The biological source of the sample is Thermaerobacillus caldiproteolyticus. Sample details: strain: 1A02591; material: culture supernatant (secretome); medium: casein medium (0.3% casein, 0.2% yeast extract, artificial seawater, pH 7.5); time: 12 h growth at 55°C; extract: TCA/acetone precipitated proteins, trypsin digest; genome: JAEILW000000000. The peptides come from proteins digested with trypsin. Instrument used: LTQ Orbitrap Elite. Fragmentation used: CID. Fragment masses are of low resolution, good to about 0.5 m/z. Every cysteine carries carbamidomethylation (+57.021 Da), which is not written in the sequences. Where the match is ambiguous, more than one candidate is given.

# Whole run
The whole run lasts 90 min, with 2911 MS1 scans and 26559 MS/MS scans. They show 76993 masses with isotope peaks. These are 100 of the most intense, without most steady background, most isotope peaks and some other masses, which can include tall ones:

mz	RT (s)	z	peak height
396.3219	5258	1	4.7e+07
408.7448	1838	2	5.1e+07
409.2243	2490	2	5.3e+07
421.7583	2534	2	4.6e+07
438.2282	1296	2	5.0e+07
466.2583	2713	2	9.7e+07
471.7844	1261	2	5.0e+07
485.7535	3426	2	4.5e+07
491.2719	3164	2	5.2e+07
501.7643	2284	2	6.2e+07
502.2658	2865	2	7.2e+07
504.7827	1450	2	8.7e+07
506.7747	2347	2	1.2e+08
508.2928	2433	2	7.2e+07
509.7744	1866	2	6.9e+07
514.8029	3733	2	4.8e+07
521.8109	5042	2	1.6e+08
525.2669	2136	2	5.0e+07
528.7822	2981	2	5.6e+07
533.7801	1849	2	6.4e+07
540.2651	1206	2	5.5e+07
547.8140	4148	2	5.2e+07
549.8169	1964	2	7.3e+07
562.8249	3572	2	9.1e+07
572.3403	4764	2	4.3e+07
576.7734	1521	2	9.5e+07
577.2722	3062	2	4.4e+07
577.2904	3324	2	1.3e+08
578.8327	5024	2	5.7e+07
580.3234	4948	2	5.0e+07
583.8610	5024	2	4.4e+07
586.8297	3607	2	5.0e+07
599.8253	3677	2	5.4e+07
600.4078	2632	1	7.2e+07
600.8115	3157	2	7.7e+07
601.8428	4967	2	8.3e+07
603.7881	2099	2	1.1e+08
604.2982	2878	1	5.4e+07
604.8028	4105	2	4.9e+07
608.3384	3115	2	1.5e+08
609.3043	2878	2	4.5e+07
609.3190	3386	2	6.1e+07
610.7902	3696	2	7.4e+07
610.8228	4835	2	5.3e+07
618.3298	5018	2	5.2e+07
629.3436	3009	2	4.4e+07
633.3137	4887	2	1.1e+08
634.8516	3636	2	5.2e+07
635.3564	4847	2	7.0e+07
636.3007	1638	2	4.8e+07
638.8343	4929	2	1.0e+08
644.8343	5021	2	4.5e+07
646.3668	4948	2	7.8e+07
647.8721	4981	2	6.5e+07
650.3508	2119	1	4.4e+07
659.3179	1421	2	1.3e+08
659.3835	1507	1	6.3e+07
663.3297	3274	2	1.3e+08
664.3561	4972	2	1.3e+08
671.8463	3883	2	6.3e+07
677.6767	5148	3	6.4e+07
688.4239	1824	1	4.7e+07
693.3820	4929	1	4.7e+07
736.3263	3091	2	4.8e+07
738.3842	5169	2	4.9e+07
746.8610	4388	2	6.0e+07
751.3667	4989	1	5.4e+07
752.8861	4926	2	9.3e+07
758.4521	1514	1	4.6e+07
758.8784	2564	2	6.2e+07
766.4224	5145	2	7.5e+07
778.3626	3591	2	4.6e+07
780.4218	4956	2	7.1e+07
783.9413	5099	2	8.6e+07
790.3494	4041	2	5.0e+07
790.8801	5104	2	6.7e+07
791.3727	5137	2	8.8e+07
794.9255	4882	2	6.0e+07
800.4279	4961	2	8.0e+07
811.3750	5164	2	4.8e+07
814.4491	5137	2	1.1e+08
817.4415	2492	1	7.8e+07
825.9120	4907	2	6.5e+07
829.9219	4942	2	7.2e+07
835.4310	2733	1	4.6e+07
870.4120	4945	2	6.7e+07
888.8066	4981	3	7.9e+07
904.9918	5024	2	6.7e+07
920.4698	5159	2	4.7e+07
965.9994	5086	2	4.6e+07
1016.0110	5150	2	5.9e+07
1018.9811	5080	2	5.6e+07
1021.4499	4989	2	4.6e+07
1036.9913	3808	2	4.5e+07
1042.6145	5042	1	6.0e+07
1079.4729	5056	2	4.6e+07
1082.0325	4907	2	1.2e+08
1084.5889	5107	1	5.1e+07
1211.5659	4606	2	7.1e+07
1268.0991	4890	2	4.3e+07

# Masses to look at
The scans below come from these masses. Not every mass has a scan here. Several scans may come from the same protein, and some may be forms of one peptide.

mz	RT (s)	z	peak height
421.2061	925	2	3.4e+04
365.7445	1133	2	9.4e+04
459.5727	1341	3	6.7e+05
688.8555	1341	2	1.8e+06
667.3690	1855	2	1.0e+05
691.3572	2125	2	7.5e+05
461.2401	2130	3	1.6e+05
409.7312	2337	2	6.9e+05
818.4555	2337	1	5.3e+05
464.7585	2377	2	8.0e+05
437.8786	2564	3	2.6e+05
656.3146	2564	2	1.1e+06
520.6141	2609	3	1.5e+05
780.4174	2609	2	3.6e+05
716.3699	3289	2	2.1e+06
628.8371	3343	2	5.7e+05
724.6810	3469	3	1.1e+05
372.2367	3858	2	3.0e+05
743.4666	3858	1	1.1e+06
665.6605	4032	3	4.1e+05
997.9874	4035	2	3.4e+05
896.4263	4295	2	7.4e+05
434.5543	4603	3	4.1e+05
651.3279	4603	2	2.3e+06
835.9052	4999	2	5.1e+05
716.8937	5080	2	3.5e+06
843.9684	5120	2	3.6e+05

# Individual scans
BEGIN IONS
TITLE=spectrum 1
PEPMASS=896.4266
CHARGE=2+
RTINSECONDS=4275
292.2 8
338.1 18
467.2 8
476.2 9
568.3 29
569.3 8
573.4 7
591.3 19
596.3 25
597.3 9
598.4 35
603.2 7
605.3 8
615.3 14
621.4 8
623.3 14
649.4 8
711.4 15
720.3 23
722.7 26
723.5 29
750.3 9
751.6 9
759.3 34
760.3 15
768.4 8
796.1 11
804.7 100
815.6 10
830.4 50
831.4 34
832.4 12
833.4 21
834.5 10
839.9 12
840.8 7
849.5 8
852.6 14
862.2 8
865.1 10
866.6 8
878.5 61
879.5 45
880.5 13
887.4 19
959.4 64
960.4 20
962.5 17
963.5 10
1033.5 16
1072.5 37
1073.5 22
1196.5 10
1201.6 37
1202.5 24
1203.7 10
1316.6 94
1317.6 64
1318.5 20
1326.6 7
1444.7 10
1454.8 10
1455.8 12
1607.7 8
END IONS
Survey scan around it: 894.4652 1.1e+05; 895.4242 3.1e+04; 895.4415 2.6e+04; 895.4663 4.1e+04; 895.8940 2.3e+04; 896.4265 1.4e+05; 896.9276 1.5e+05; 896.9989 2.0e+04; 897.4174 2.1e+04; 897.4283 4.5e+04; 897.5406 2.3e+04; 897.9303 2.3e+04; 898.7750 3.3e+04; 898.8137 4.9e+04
Peak identities:
338.1 y2 +YR
467.2 y3 +E
596.3 y4 +E
759.3 y5 +Y
830.4 y6 +A
959.4 y7 +E
1072.5 y8 +L
1201.6 y9 +E
1316.6 y10 +D
1444.7 y11 +K
1607.7 y12 +Y
804.7 y12^2+
839.9 y13^2+ +A
476.2 b4
591.3 b5 +D
720.3 b6 +E
833.4 b7 +L
962.5 b8 +E
1033.5 b9 +A
1196.5 b10 +Y
1454.8 b12 +EE
573.4 b5-18
887.4 parent-18^2+
597.3 y4 isotope
760.3 y5 isotope
831.4 y6 isotope
834.5 b7 isotope
960.4 y7 isotope
963.5 b8 isotope
1073.5 y8 isotope
1202.5 y9 isotope
1317.6 y10 isotope
Proposed peptide: IAYKDELEAYEEYR (99%)

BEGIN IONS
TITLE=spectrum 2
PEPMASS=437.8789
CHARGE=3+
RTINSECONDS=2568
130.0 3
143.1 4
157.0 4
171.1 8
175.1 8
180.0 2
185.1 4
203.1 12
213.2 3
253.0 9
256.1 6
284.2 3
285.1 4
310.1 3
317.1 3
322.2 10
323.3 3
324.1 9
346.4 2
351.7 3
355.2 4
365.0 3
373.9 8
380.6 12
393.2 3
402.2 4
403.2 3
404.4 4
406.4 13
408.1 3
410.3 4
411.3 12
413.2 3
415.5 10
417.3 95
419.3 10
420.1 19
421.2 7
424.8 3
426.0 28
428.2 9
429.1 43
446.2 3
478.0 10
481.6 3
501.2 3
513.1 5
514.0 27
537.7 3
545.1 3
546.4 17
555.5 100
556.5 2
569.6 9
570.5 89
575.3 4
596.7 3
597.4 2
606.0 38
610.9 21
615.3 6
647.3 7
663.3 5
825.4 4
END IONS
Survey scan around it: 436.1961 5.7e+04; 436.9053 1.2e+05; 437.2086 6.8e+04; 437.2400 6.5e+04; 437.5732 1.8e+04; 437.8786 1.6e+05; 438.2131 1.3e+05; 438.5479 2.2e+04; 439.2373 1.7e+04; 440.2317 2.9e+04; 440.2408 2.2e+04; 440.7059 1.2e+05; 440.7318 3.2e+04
Peak identities:
317.1 y3 +GLK
446.2 y4 +E
575.3 y5 +E
825.4 y7 +SY
413.2 y7^2+
555.5 y9^2+ +FH
606.0 y10^2+ +T
203.1 b2 +TT
428.2 y4-18
546.4 y9-18^2+
185.1 b2-18
175.1 a2
322.2 a3
Proposed peptide: TTFHSYEEGLK (99%)

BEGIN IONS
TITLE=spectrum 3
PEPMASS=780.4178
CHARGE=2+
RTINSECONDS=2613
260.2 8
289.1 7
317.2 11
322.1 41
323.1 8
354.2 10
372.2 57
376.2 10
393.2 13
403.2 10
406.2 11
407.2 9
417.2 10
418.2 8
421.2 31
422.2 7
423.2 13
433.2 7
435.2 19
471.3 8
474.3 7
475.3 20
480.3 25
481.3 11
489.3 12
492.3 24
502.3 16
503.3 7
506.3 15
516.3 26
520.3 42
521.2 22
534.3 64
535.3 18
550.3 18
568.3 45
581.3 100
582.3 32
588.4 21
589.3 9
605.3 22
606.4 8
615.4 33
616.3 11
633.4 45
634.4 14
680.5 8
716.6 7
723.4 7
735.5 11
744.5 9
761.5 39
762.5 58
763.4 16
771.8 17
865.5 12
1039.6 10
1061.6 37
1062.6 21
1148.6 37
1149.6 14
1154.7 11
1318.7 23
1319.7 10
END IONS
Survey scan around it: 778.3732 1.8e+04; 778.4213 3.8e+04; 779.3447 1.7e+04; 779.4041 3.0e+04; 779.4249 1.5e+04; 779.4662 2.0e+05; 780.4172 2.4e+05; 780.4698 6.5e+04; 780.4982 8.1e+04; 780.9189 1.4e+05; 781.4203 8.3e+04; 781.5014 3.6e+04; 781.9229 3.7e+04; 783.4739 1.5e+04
Peak identities:
406.2 y4
723.4 y7 +SDD
865.5 y9 +AA
433.2 y9^2+
1061.6 y11 +PV
1148.6 y12 +S
1318.7 y14 +GI
716.6 y15^2+ +I
1039.6 b11
520.3 b11^2+
1154.7 b12 +D
471.3 a5
568.3 a6
771.8 parent-18^2+
1062.6 y11 isotope
1149.6 y12 isotope
1319.7 y14 isotope
Proposed peptide: KIGISPVAASDDGTTK (99%)

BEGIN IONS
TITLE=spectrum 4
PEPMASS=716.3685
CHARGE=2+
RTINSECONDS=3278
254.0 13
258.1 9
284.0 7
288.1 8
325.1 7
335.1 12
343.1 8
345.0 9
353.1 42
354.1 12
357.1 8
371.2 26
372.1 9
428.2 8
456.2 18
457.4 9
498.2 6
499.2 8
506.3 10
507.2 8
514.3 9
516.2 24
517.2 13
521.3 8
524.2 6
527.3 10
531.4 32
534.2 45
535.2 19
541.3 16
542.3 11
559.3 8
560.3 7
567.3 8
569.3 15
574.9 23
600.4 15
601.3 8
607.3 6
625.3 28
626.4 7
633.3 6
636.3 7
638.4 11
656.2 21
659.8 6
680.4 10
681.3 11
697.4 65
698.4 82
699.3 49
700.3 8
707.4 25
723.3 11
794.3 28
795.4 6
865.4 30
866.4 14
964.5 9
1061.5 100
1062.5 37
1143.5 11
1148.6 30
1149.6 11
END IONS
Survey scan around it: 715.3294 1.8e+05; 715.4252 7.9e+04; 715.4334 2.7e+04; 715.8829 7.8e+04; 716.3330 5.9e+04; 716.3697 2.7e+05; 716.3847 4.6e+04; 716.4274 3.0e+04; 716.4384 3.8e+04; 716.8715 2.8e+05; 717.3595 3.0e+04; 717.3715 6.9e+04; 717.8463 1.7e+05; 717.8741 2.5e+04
Against scan 3, the neutral mass is about 128.10 Da lighter. Recurring here: that scan's y7, y9, y11 and y12.
Peak identities:
521.3 y5
636.3 y6 +D
723.3 y7 +S
794.3 y8 +A
865.4 y9 +A
964.5 y10 +V
1061.5 y11 +P
531.4 y11^2+
1148.6 y12 +S
574.9 y12^2+
659.8 y14^2+ +GI
371.2 b4
567.3 b6 +PV
638.4 b7 +A
343.1 a4
353.1 b4-18 or y7-18^2+
707.4 parent-18^2+
372.1 b4 isotope
795.4 y8 isotope
866.4 y9 isotope
1062.5 y11 isotope
1149.6 y12 isotope
Proposed peptide: IGISPVAASDDGTTK (99%)

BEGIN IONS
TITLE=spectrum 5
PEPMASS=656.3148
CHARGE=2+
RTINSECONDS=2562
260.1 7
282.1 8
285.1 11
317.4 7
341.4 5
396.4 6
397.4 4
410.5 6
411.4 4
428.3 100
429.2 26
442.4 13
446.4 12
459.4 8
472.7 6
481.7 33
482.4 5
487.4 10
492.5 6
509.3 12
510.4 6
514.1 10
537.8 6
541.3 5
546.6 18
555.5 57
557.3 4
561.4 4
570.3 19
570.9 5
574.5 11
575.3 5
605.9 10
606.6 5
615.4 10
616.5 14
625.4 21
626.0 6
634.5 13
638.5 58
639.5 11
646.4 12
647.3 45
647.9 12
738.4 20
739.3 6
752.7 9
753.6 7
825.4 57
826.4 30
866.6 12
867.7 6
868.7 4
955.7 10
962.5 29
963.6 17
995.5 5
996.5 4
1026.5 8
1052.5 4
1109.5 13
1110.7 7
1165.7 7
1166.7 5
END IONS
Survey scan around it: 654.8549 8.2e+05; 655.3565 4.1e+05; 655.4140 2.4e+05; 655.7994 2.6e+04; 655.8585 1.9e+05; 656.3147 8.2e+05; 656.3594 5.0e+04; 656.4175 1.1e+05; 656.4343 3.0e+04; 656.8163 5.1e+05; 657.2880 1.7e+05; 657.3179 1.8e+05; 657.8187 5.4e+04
The same neutral mass as scan 2, at another charge and at about the same time. Recurring here: that scan's y3, y4, y7, y9^2+ and y10^2+.
Peak identities:
260.1 y2 +LK
317.4 y3 +G
446.4 y4 +E
738.4 y6 +YE
825.4 y7 +S
962.5 y8 +H
481.7 y8^2+
1109.5 y9 +F
555.5 y9^2+
605.9 y10^2+ +T
487.4 b4
995.5 b8
1052.5 b9 +G
428.3 y4-18
647.3 parent-18^2+
739.3 y6 isotope
826.4 y7 isotope
963.6 y8 isotope
996.5 b8 isotope
1110.7 y9 isotope
Proposed peptide: TTFHSYEEGLK (99%)

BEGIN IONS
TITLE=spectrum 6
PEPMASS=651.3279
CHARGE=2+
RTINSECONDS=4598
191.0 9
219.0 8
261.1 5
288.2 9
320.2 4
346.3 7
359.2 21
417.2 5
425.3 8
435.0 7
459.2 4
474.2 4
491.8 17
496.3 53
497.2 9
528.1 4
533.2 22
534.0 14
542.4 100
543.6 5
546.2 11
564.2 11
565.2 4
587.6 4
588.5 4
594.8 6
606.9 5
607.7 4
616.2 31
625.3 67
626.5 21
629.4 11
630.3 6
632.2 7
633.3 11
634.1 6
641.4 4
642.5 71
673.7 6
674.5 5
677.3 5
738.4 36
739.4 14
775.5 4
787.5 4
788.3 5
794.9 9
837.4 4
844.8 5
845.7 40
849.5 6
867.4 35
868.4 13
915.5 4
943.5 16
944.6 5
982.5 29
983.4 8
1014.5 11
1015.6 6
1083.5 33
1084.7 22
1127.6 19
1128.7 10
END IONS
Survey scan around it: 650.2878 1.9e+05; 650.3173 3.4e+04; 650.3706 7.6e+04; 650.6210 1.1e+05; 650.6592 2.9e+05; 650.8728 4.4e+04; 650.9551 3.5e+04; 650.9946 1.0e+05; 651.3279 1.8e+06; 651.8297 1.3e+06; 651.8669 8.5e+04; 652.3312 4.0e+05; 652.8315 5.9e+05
Peak identities:
288.2 y2 +IR
359.2 y3 +A
496.3 y4 +H
625.3 y5 +E
738.4 y6 +I
867.4 y7 +E
982.5 y8 +D
491.8 y8^2+
1083.5 y9 +T
542.4 y9^2+
616.2 y10^2+ +F
219.0 b2 +AF
320.2 b3 +T
564.2 b5 +DE
677.3 b6 +I
943.5 b8 +EH
1014.5 b9 +A
1127.6 b10 +I
849.5 y7-18
425.3 y7-18^2+
533.2 y9-18^2+
417.2 b4-18
546.2 b5-18
788.3 b7-18
191.0 a2
915.5 a8
642.5 parent-18^2+
497.2 y4 isotope
565.2 b5 isotope
626.5 y5 isotope
739.4 y6 isotope
868.4 y7 isotope
944.6 b8 isotope
983.4 y8 isotope
1015.6 b9 isotope
1084.7 y9 isotope
1128.7 b10 isotope
Proposed peptide: AFTDEIEHAIR (99%)

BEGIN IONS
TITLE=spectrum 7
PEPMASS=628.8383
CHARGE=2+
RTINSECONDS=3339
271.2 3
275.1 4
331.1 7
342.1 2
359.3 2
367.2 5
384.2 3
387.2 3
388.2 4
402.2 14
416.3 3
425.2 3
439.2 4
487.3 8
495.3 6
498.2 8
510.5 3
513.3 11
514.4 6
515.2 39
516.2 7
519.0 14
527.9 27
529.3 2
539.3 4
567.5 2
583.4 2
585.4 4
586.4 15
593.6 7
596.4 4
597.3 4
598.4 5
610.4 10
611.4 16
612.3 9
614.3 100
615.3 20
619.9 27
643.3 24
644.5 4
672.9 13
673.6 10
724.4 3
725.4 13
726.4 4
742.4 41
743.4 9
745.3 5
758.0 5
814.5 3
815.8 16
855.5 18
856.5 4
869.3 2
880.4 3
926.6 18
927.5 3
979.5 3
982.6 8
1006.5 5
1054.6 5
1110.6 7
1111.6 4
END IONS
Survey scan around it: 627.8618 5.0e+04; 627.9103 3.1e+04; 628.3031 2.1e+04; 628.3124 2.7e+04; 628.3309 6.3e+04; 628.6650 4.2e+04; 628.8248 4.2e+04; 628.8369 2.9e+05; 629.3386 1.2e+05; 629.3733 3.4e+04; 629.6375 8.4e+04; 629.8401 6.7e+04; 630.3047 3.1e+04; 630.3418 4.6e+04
Peak identities:
275.1 y2 +QK
388.2 y3 +L
614.3 y5 +PE
742.4 y6 +Q
855.5 y7 +L
926.6 y8 +A
1054.6 y9 +Q
527.9 y9^2+
331.1 b3 +AMQ
402.2 b4 +A
515.2 b5 +L
643.3 b6 +Q
982.6 b9 +PEL
1110.6 b10 +Q
596.4 y5-18
597.3 y5-17
724.4 y6-18
725.4 y6-17
519.0 y9-18^2+
384.2 b4-18
498.2 b5-17
487.3 a5
619.9 parent-18^2+
516.2 b5 isotope
615.3 y5 isotope
644.5 b6 isotope
726.4 y6-17 isotope
743.4 y6 isotope
856.5 y7 isotope
927.5 y8 isotope
1111.6 b10 isotope
Proposed peptide: AMQALQPELQK (99%)

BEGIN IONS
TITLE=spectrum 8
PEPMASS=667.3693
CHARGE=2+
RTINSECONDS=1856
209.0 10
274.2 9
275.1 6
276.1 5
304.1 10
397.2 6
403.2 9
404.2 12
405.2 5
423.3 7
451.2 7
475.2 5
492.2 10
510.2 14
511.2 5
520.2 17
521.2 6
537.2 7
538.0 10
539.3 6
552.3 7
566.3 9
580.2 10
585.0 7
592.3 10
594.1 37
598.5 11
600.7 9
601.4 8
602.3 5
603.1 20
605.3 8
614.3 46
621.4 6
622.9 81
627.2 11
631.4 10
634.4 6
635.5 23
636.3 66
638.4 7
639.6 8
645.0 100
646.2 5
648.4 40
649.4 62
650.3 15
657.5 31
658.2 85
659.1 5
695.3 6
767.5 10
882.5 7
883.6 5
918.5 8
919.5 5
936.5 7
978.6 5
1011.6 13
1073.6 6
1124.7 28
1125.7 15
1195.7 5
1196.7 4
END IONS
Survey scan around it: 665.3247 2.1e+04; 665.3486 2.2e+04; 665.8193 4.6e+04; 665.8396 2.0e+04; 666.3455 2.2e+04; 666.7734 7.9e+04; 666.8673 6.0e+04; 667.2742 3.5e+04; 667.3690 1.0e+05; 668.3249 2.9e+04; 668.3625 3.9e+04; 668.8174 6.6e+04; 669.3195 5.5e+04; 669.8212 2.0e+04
Peak identities:
397.2 y3 +HLK
510.2 y4 +I
638.4 y5 +K
767.5 y6 +E
882.5 y7 +D
1011.6 y8 +E
1124.7 y9 +L
1195.7 y10 +A
598.5 y10^2+
209.0 b2 +HA
451.2 b4 +LE
566.3 b5 +D
695.3 b6 +E
936.5 b8 +KI
1073.6 b9 +H
594.1 b10^2+ +L
492.2 y4-18
621.4 y5-17
304.1 b3-18
918.5 b8-18
423.3 a4
658.2 parent-18^2+
511.2 y4 isotope
883.6 y7 isotope
1125.7 y9 isotope
1196.7 y10 isotope
Proposed peptide: HALEDEKIHLK as its M+1 isotope (99%)

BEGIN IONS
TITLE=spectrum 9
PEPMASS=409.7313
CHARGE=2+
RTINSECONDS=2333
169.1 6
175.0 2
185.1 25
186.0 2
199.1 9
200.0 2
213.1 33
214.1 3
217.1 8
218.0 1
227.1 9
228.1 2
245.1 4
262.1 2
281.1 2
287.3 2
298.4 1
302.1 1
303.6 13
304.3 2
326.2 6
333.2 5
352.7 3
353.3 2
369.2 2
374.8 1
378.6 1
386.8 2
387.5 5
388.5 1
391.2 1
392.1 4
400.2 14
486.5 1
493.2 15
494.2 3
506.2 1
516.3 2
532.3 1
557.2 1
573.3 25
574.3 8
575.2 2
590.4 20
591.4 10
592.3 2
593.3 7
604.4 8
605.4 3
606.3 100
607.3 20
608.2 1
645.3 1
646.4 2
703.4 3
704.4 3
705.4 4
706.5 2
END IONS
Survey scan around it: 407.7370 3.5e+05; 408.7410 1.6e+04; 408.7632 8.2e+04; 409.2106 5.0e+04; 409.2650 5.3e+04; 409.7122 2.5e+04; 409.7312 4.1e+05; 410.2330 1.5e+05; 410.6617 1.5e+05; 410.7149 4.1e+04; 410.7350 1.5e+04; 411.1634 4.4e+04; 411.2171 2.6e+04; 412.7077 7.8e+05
Peak identities:
262.1 y2 +SR
333.2 y3 +A
493.2 y4 +C
606.3 y5 +L
303.6 y5^2+
705.4 y6 +V
213.1 b2 +IV
326.2 b3 +L
245.1 y2-17
185.1 a2
494.2 y4 isotope
607.3 y5 isotope
706.5 y6 isotope
Proposed peptide: IVLCASR (99%)

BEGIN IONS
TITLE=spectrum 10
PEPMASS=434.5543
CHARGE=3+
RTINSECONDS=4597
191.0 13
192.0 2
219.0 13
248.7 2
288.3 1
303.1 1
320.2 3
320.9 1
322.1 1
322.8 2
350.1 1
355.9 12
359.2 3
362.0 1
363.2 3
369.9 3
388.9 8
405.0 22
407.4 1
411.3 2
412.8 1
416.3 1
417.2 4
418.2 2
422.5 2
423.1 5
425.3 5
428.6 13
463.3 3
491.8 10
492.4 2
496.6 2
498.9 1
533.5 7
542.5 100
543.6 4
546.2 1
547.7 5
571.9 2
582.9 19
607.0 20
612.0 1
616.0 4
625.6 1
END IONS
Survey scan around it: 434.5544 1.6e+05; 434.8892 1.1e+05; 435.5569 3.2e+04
The same neutral mass as scan 6, in a different charge state and at about the same time. Recurring here: that scan's b2, b3, y3, y8^2+, y9^2+ and y10^2+.
Peak identities:
359.2 y3 +AIR
248.7 y4^2+ +H
369.9 y6^2+ +IE
491.8 y8^2+ +DE
542.5 y9^2+ +T
616.0 y10^2+ +F
219.0 b2 +AF
320.2 b3 +T
607.0 y10-18^2+
417.2 b4-18
191.0 a2
428.6 parent-18^3+
Proposed peptide: AFTDEIEHAIR (99%)

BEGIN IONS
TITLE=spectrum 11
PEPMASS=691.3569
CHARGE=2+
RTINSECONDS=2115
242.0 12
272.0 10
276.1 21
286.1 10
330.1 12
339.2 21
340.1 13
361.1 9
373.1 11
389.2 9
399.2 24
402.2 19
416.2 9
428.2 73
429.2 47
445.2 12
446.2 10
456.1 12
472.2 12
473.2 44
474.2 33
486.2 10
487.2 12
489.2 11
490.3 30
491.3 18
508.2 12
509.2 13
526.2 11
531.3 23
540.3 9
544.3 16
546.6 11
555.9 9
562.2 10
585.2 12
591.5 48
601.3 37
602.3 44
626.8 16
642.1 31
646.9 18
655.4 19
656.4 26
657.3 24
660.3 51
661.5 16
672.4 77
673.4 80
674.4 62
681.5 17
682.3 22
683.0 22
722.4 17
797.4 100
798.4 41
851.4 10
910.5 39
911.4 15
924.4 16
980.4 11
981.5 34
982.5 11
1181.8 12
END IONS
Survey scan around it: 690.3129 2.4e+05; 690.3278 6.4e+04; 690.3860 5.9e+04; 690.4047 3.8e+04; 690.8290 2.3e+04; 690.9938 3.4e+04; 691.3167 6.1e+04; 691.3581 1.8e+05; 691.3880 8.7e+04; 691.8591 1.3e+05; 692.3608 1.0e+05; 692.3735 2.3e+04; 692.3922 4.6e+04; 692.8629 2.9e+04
Peak identities:
402.2 y4
531.3 y5 +E
660.3 y6 +E
797.4 y7 +H
399.2 y7^2+
910.5 y8 +L
981.5 y9 +A
555.9 y10^2+ +E
591.5 y11^2+ +A
642.1 y12^2+ +T
272.0 b3 +VTA
472.2 b5 +EA
585.2 b6 +L
722.4 b7 +H
851.4 b8 +E
980.4 b9 +E
373.1 a4
682.3 parent-18^2+
661.5 y6 isotope
798.4 y7 isotope
911.4 y8 isotope
982.5 y9 isotope
Proposed peptide: VTAEALHEEGVAR (99%)

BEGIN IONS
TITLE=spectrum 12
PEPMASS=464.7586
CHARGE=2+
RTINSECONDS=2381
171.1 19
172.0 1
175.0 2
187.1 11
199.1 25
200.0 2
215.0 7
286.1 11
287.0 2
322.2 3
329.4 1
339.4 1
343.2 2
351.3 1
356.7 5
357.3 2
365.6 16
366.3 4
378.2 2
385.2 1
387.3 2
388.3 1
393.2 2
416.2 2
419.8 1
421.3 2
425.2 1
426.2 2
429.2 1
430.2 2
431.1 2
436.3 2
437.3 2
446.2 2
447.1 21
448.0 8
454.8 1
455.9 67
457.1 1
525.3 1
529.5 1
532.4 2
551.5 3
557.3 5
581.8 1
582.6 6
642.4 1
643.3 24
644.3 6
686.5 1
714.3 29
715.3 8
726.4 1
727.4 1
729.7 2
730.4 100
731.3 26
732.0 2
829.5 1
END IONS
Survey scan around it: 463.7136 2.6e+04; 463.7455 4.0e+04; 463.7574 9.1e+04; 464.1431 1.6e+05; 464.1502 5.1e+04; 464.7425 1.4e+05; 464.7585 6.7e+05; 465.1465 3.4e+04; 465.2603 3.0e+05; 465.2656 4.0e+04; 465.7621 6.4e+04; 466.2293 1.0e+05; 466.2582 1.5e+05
Peak identities:
643.3 y5
322.2 y5^2+
730.4 y6 +S
365.6 y6^2+
199.1 b2 +VV
286.1 b3 +S
356.7 y6-18^2+
171.1 a2
455.9 parent-18^2+
644.3 y5 isotope
731.3 y6 isotope
Proposed peptide: VVSPELER (50%) / something else (50%)

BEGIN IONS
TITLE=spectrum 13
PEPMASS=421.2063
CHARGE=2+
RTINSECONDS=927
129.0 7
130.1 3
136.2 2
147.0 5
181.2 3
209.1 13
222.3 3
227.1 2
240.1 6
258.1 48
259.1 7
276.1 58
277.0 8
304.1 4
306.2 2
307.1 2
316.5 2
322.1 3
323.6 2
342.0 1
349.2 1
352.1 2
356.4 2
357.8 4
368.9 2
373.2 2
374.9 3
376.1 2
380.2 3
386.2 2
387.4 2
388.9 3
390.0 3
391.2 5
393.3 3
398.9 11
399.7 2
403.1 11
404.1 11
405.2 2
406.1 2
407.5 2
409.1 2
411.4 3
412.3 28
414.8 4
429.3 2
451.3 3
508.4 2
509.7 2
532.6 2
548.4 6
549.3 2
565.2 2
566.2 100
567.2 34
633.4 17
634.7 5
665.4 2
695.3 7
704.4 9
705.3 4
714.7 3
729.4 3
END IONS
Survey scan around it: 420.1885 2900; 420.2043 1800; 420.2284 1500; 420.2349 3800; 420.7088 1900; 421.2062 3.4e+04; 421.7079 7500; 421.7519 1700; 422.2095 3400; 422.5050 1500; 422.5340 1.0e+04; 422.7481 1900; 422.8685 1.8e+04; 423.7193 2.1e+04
Peak identities:
147.0 y1 +K
276.1 y2 +E
391.2 y3 +D
633.4 y5 +LE
704.4 y6 +A
209.1 b2 +HA
322.1 b3 +L
451.3 b4 +E
566.2 b5 +D
695.3 b6 +E
258.1 y2-18
373.2 y3-18
304.1 b3-18
181.2 a2
412.3 parent-18^2+
567.2 b5 isotope
705.3 y6 isotope
Proposed peptide: HALEDEK (99%)

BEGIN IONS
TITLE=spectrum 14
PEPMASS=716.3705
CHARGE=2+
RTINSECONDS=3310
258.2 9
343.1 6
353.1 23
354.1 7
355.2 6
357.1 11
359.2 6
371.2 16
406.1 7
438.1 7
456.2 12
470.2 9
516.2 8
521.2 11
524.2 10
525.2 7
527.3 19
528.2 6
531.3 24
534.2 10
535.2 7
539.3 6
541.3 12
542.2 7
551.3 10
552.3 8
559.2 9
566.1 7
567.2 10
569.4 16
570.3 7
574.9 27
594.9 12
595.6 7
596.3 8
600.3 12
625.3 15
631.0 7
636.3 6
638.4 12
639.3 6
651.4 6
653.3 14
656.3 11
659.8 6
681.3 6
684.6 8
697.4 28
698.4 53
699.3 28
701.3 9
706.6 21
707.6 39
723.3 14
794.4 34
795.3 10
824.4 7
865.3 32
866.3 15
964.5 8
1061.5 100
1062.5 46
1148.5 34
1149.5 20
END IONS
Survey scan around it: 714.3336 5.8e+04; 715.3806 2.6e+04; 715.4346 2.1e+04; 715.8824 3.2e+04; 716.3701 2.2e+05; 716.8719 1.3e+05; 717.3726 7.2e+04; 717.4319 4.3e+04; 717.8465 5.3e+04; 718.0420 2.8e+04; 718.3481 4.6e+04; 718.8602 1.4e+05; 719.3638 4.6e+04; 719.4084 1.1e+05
Same precursor as scan 4. Shared peaks include that scan's y8, y9, y10, y11, y11^2+, y12, y12^2+ and y14^2+.
Peak identities:
406.1 y4
521.2 y5 +D
636.3 y6 +D
723.3 y7 +S
794.4 y8 +A
865.3 y9 +A
964.5 y10 +V
1061.5 y11 +P
531.3 y11^2+
1148.5 y12 +S
574.9 y12^2+
659.8 y14^2+ +GI
371.2 b4
567.2 b6 +PV
638.4 b7 +A
353.1 b4-18
539.3 a6
681.3 a8
707.6 parent-18^2+
354.1 b4-18 isotope
639.3 b7 isotope
795.3 y8 isotope
866.3 y9 isotope
1062.5 y11 isotope
1149.5 y12 isotope
Proposed peptide: IGISPVAASDDGTTK (99%)

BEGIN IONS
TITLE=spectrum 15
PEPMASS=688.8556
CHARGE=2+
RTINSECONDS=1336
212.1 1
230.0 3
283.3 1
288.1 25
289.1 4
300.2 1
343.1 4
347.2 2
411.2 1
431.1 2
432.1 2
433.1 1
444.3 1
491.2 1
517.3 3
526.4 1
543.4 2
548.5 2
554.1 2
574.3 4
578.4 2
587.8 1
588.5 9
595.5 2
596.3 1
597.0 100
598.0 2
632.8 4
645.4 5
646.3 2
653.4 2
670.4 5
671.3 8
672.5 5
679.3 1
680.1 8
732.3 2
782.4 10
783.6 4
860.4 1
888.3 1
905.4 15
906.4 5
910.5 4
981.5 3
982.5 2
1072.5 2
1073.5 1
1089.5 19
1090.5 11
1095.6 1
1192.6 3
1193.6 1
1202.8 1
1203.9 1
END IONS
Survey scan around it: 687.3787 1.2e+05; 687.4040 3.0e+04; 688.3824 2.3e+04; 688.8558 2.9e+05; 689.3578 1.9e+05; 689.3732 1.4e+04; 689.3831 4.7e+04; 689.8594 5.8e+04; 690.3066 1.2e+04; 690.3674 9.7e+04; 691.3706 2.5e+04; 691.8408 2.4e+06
Peak identities:
288.1 y2 +IR
517.3 y4 +ND
645.4 y5 +Q
782.4 y6 +H
910.5 y7 +Q
981.5 y8 +A
548.5 y9^2+ +N
1192.6 y10 +P
597.0 y10^2+
732.3 b7
860.4 b8 +Q
1089.5 b10 +ND
1072.5 b10-17
680.1 parent-18^2+
646.3 y5 isotope
982.5 y8 isotope
1073.5 b10-17 isotope
1090.5 b10 isotope
1193.6 y10 isotope
Proposed peptide: LAPNAQHQNDIR (99%)

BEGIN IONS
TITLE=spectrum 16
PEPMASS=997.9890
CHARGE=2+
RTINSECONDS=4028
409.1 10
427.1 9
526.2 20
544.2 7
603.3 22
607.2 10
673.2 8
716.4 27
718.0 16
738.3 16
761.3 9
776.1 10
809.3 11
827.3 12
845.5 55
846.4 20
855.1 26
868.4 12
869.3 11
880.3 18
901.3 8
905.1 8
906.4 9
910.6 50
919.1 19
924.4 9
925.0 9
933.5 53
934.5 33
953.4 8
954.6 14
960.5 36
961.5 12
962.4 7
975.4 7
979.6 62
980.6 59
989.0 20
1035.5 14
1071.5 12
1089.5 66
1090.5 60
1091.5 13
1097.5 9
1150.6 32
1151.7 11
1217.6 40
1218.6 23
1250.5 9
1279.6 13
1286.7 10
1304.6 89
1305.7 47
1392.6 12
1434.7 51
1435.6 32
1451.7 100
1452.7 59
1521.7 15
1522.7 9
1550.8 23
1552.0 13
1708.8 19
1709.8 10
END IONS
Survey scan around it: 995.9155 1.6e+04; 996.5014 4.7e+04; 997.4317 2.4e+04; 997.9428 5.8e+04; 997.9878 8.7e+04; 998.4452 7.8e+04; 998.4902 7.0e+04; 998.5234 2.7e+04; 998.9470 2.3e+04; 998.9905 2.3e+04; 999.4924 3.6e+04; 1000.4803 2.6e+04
Peak identities:
603.3 y5
716.4 y6 +L
845.5 y7 +E
960.5 y8 +D
1089.5 y9 +E
1217.6 y10 +K
1304.6 y11 +S
1451.7 y12 +F
1550.8 y13 +V
776.1 y13^2+
1708.8 y15 +GT
855.1 y15^2+
919.1 y16^2+ +Q
954.6 y17^2+ +A
544.2 b6
906.4 b9 +FSK
1035.5 b10 +E
1150.6 b11 +D
1279.6 b12 +E
1392.6 b13 +L
1071.5 y9-18
1286.7 y11-18
1434.7 y12-17
526.2 b6-18
673.2 b7-18
761.3 b8-17
989.0 parent-18^2+
846.4 y7 isotope
961.5 y8 isotope
1151.7 b11 isotope
1218.6 y10 isotope
1305.7 y11 isotope
1435.6 y12-17 isotope
1452.7 y12 isotope
1552.0 y13 isotope
1709.8 y15 isotope
Proposed peptide: SAQGTVFSKEDELGEEIR (99%)

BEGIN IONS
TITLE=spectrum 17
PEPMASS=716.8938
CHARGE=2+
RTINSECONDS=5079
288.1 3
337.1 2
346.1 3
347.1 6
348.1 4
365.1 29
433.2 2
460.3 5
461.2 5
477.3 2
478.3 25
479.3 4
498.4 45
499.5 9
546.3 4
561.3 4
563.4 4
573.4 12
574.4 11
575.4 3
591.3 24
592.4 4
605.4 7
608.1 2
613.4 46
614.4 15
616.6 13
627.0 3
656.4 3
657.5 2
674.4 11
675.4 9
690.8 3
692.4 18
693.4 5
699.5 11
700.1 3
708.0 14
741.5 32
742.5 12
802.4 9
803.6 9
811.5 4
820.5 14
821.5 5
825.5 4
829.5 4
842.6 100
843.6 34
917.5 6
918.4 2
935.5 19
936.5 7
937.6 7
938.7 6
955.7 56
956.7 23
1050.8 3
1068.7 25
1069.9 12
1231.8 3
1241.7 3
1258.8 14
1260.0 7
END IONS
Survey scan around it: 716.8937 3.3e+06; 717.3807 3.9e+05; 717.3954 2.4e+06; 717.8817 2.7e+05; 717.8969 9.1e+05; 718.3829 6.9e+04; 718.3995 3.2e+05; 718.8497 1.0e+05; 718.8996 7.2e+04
Peak identities:
498.4 y4
613.4 y5 +D
741.5 y6 +Q
842.6 y7 +T
955.7 y8 +L
1068.7 y9 +L
1231.8 y10 +Y
616.6 y10^2+
365.1 b3 +NSY
478.3 b4 +L
591.3 b5 +L
692.4 b6 +T
820.5 b7 +Q
935.5 b8 +D
1258.8 b11 +PLI
825.5 y7-17
1050.8 y9-18
347.1 b3-18
460.3 b4-18
461.2 b4-17
573.4 b5-18
674.4 b6-18
802.4 b7-18
917.5 b8-18
1241.7 b11-17
337.1 a3
563.4 a5
708.0 parent-18^2+
479.3 b4 isotope
499.5 y4 isotope
592.4 b5 isotope
614.4 y5 isotope
693.4 b6 isotope
742.5 y6 isotope
821.5 b7 isotope
843.6 y7 isotope
936.5 b8 isotope
956.7 y8 isotope
1069.9 y9 isotope
Proposed peptide: NSYLLTQDPLIR (99%)

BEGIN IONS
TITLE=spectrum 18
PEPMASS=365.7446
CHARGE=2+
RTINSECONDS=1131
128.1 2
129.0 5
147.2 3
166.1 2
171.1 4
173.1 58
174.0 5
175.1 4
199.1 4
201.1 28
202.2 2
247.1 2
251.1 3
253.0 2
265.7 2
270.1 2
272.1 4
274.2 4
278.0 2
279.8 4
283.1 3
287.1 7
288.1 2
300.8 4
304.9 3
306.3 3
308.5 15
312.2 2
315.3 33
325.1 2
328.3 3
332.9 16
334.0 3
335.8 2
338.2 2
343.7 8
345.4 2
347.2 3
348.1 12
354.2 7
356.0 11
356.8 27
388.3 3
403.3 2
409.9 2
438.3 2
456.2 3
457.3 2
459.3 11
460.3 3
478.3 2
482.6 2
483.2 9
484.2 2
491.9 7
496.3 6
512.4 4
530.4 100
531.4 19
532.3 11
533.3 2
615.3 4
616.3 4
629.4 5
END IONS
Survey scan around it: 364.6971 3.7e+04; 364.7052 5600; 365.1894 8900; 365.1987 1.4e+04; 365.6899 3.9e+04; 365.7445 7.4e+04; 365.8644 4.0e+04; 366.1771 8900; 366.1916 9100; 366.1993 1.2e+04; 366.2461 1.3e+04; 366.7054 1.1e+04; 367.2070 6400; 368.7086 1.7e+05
Peak identities:
147.2 y1 +K
388.3 y3 +LK
459.3 y4 +A
530.4 y5 +A
629.4 y6 +V
315.3 y6^2+
201.1 b2 +TV
272.1 b3 +A
456.2 b5 +AL
325.1 b4-18
438.3 b5-18
173.1 a2
356.8 parent-18^2+
460.3 y4 isotope
531.4 y5 isotope
Proposed peptide: TVAALKK (90%)

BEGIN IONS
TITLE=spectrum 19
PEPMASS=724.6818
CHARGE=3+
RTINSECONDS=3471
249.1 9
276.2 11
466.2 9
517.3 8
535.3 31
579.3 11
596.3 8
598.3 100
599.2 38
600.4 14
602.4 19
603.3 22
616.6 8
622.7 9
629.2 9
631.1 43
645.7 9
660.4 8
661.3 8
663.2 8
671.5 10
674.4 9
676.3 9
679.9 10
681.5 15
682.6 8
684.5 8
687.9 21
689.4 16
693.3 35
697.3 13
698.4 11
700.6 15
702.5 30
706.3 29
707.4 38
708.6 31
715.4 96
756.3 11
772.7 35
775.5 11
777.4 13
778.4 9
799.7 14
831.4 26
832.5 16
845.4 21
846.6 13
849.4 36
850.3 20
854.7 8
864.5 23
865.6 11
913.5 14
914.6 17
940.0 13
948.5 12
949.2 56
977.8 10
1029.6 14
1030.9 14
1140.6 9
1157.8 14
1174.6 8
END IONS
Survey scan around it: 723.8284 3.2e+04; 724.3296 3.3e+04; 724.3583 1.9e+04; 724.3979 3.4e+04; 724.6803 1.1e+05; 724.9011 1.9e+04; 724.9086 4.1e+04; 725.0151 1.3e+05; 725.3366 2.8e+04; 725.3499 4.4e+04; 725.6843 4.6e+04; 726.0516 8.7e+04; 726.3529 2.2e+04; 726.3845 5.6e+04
Peak identities: no ion series assigned
Proposed peptide: no peptide assigned

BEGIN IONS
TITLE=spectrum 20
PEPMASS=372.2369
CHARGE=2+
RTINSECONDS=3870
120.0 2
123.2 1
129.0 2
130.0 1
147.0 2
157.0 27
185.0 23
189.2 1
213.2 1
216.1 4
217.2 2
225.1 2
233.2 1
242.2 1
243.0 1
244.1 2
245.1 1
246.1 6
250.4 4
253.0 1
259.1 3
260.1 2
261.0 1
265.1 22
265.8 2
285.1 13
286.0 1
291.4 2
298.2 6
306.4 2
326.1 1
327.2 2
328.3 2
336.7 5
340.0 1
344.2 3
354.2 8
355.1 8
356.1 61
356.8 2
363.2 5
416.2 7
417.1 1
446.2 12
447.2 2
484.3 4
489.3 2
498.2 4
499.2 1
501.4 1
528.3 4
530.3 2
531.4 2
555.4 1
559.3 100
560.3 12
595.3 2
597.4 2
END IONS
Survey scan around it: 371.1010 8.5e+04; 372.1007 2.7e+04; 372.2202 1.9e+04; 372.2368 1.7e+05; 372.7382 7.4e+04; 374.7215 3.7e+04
Peak identities:
446.2 y4
559.3 y5 +L
336.7 y6^2+ +I
185.0 b2 +AI
298.2 b3 +L
484.3 b5 +DA
157.0 a2
447.2 y4 isotope
560.3 y5 isotope
Proposed peptide: AILDAIK (95%)

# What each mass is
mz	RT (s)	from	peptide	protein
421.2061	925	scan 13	HALEDEK	Rubrerythrin (A0A7W0C0B9)
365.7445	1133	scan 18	TVAALKK	Uroporphyrinogen-III synthase (A0A7W0C0U9)
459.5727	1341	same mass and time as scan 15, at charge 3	LAPNAQHQNDIR	Rubrerythrin (A0A7W0C0B9)
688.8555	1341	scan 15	LAPNAQHQNDIR	Rubrerythrin (A0A7W0C0B9)
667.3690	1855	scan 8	HALEDEKIHLK as its M+1 isotope	Rubrerythrin (A0A7W0C0B9)
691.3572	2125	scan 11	VTAEALHEEGVAR	Uroporphyrinogen-III synthase (A0A7W0C0U9)
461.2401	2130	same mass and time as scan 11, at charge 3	VTAEALHEEGVAR	Uroporphyrinogen-III synthase (A0A7W0C0U9)
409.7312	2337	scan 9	IVLCASR	Uroporphyrinogen-III synthase (A0A7W0C0U9)
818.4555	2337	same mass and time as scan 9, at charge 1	IVLCASR	Uroporphyrinogen-III synthase (A0A7W0C0U9)
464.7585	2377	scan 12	VVSPELER (uncertain)	Uroporphyrinogen-III synthase (A0A7W0C0U9), if the peptide is right
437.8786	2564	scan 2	TTFHSYEEGLK	Rubrerythrin (A0A7W0C0B9)
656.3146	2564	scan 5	TTFHSYEEGLK	Rubrerythrin (A0A7W0C0B9)
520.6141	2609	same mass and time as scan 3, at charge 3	KIGISPVAASDDGTTK	Uroporphyrinogen-III synthase (A0A7W0C0U9)
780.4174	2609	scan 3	KIGISPVAASDDGTTK	Uroporphyrinogen-III synthase (A0A7W0C0U9)
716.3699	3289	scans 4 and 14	IGISPVAASDDGTTK	Uroporphyrinogen-III synthase (A0A7W0C0U9)
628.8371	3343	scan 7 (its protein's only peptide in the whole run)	AMQALQPELQK	yidC (rests on one peptide)
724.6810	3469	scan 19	unknown	-
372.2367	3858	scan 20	AILDAIK	Rubrerythrin (A0A7W0C0B9)
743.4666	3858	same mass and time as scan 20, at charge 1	AILDAIK	Rubrerythrin (A0A7W0C0B9)
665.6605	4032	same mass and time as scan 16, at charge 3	SAQGTVFSKEDELGEEIR	Uroporphyrinogen-III synthase (A0A7W0C0U9)
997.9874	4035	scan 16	SAQGTVFSKEDELGEEIR	Uroporphyrinogen-III synthase (A0A7W0C0U9)
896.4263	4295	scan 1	IAYKDELEAYEEYR	Rubrerythrin (A0A7W0C0B9)
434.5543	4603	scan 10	AFTDEIEHAIR	Rubrerythrin (A0A7W0C0B9)
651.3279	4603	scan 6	AFTDEIEHAIR	Rubrerythrin (A0A7W0C0B9)
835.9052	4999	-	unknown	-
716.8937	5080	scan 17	NSYLLTQDPLIR	Rubrerythrin (A0A7W0C0B9)
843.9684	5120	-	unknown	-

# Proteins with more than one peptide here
- Scans 1, 2, 5, 6, 8, 10, 13, 15, 17 and 20: 8 peptides of Rubrerythrin (HNR31_003413, A0A7W0C0B9, Thermaerobacillus caldiproteolyticus). These scans cover residues 39-45, 60-82, 103-139 and 145-155 of its 164 residues.
- Scans 3, 4, 9, 11, 14, 16 and 18: 6 peptides of Uroporphyrinogen-III synthase (HNR31_002728, A0A7W0C0U9, Thermaerobacillus caldiproteolyticus). These scans cover residues 6-12, 32-49, 99-120 and 230-242 of its 265 residues. Scan 12 may belong here too.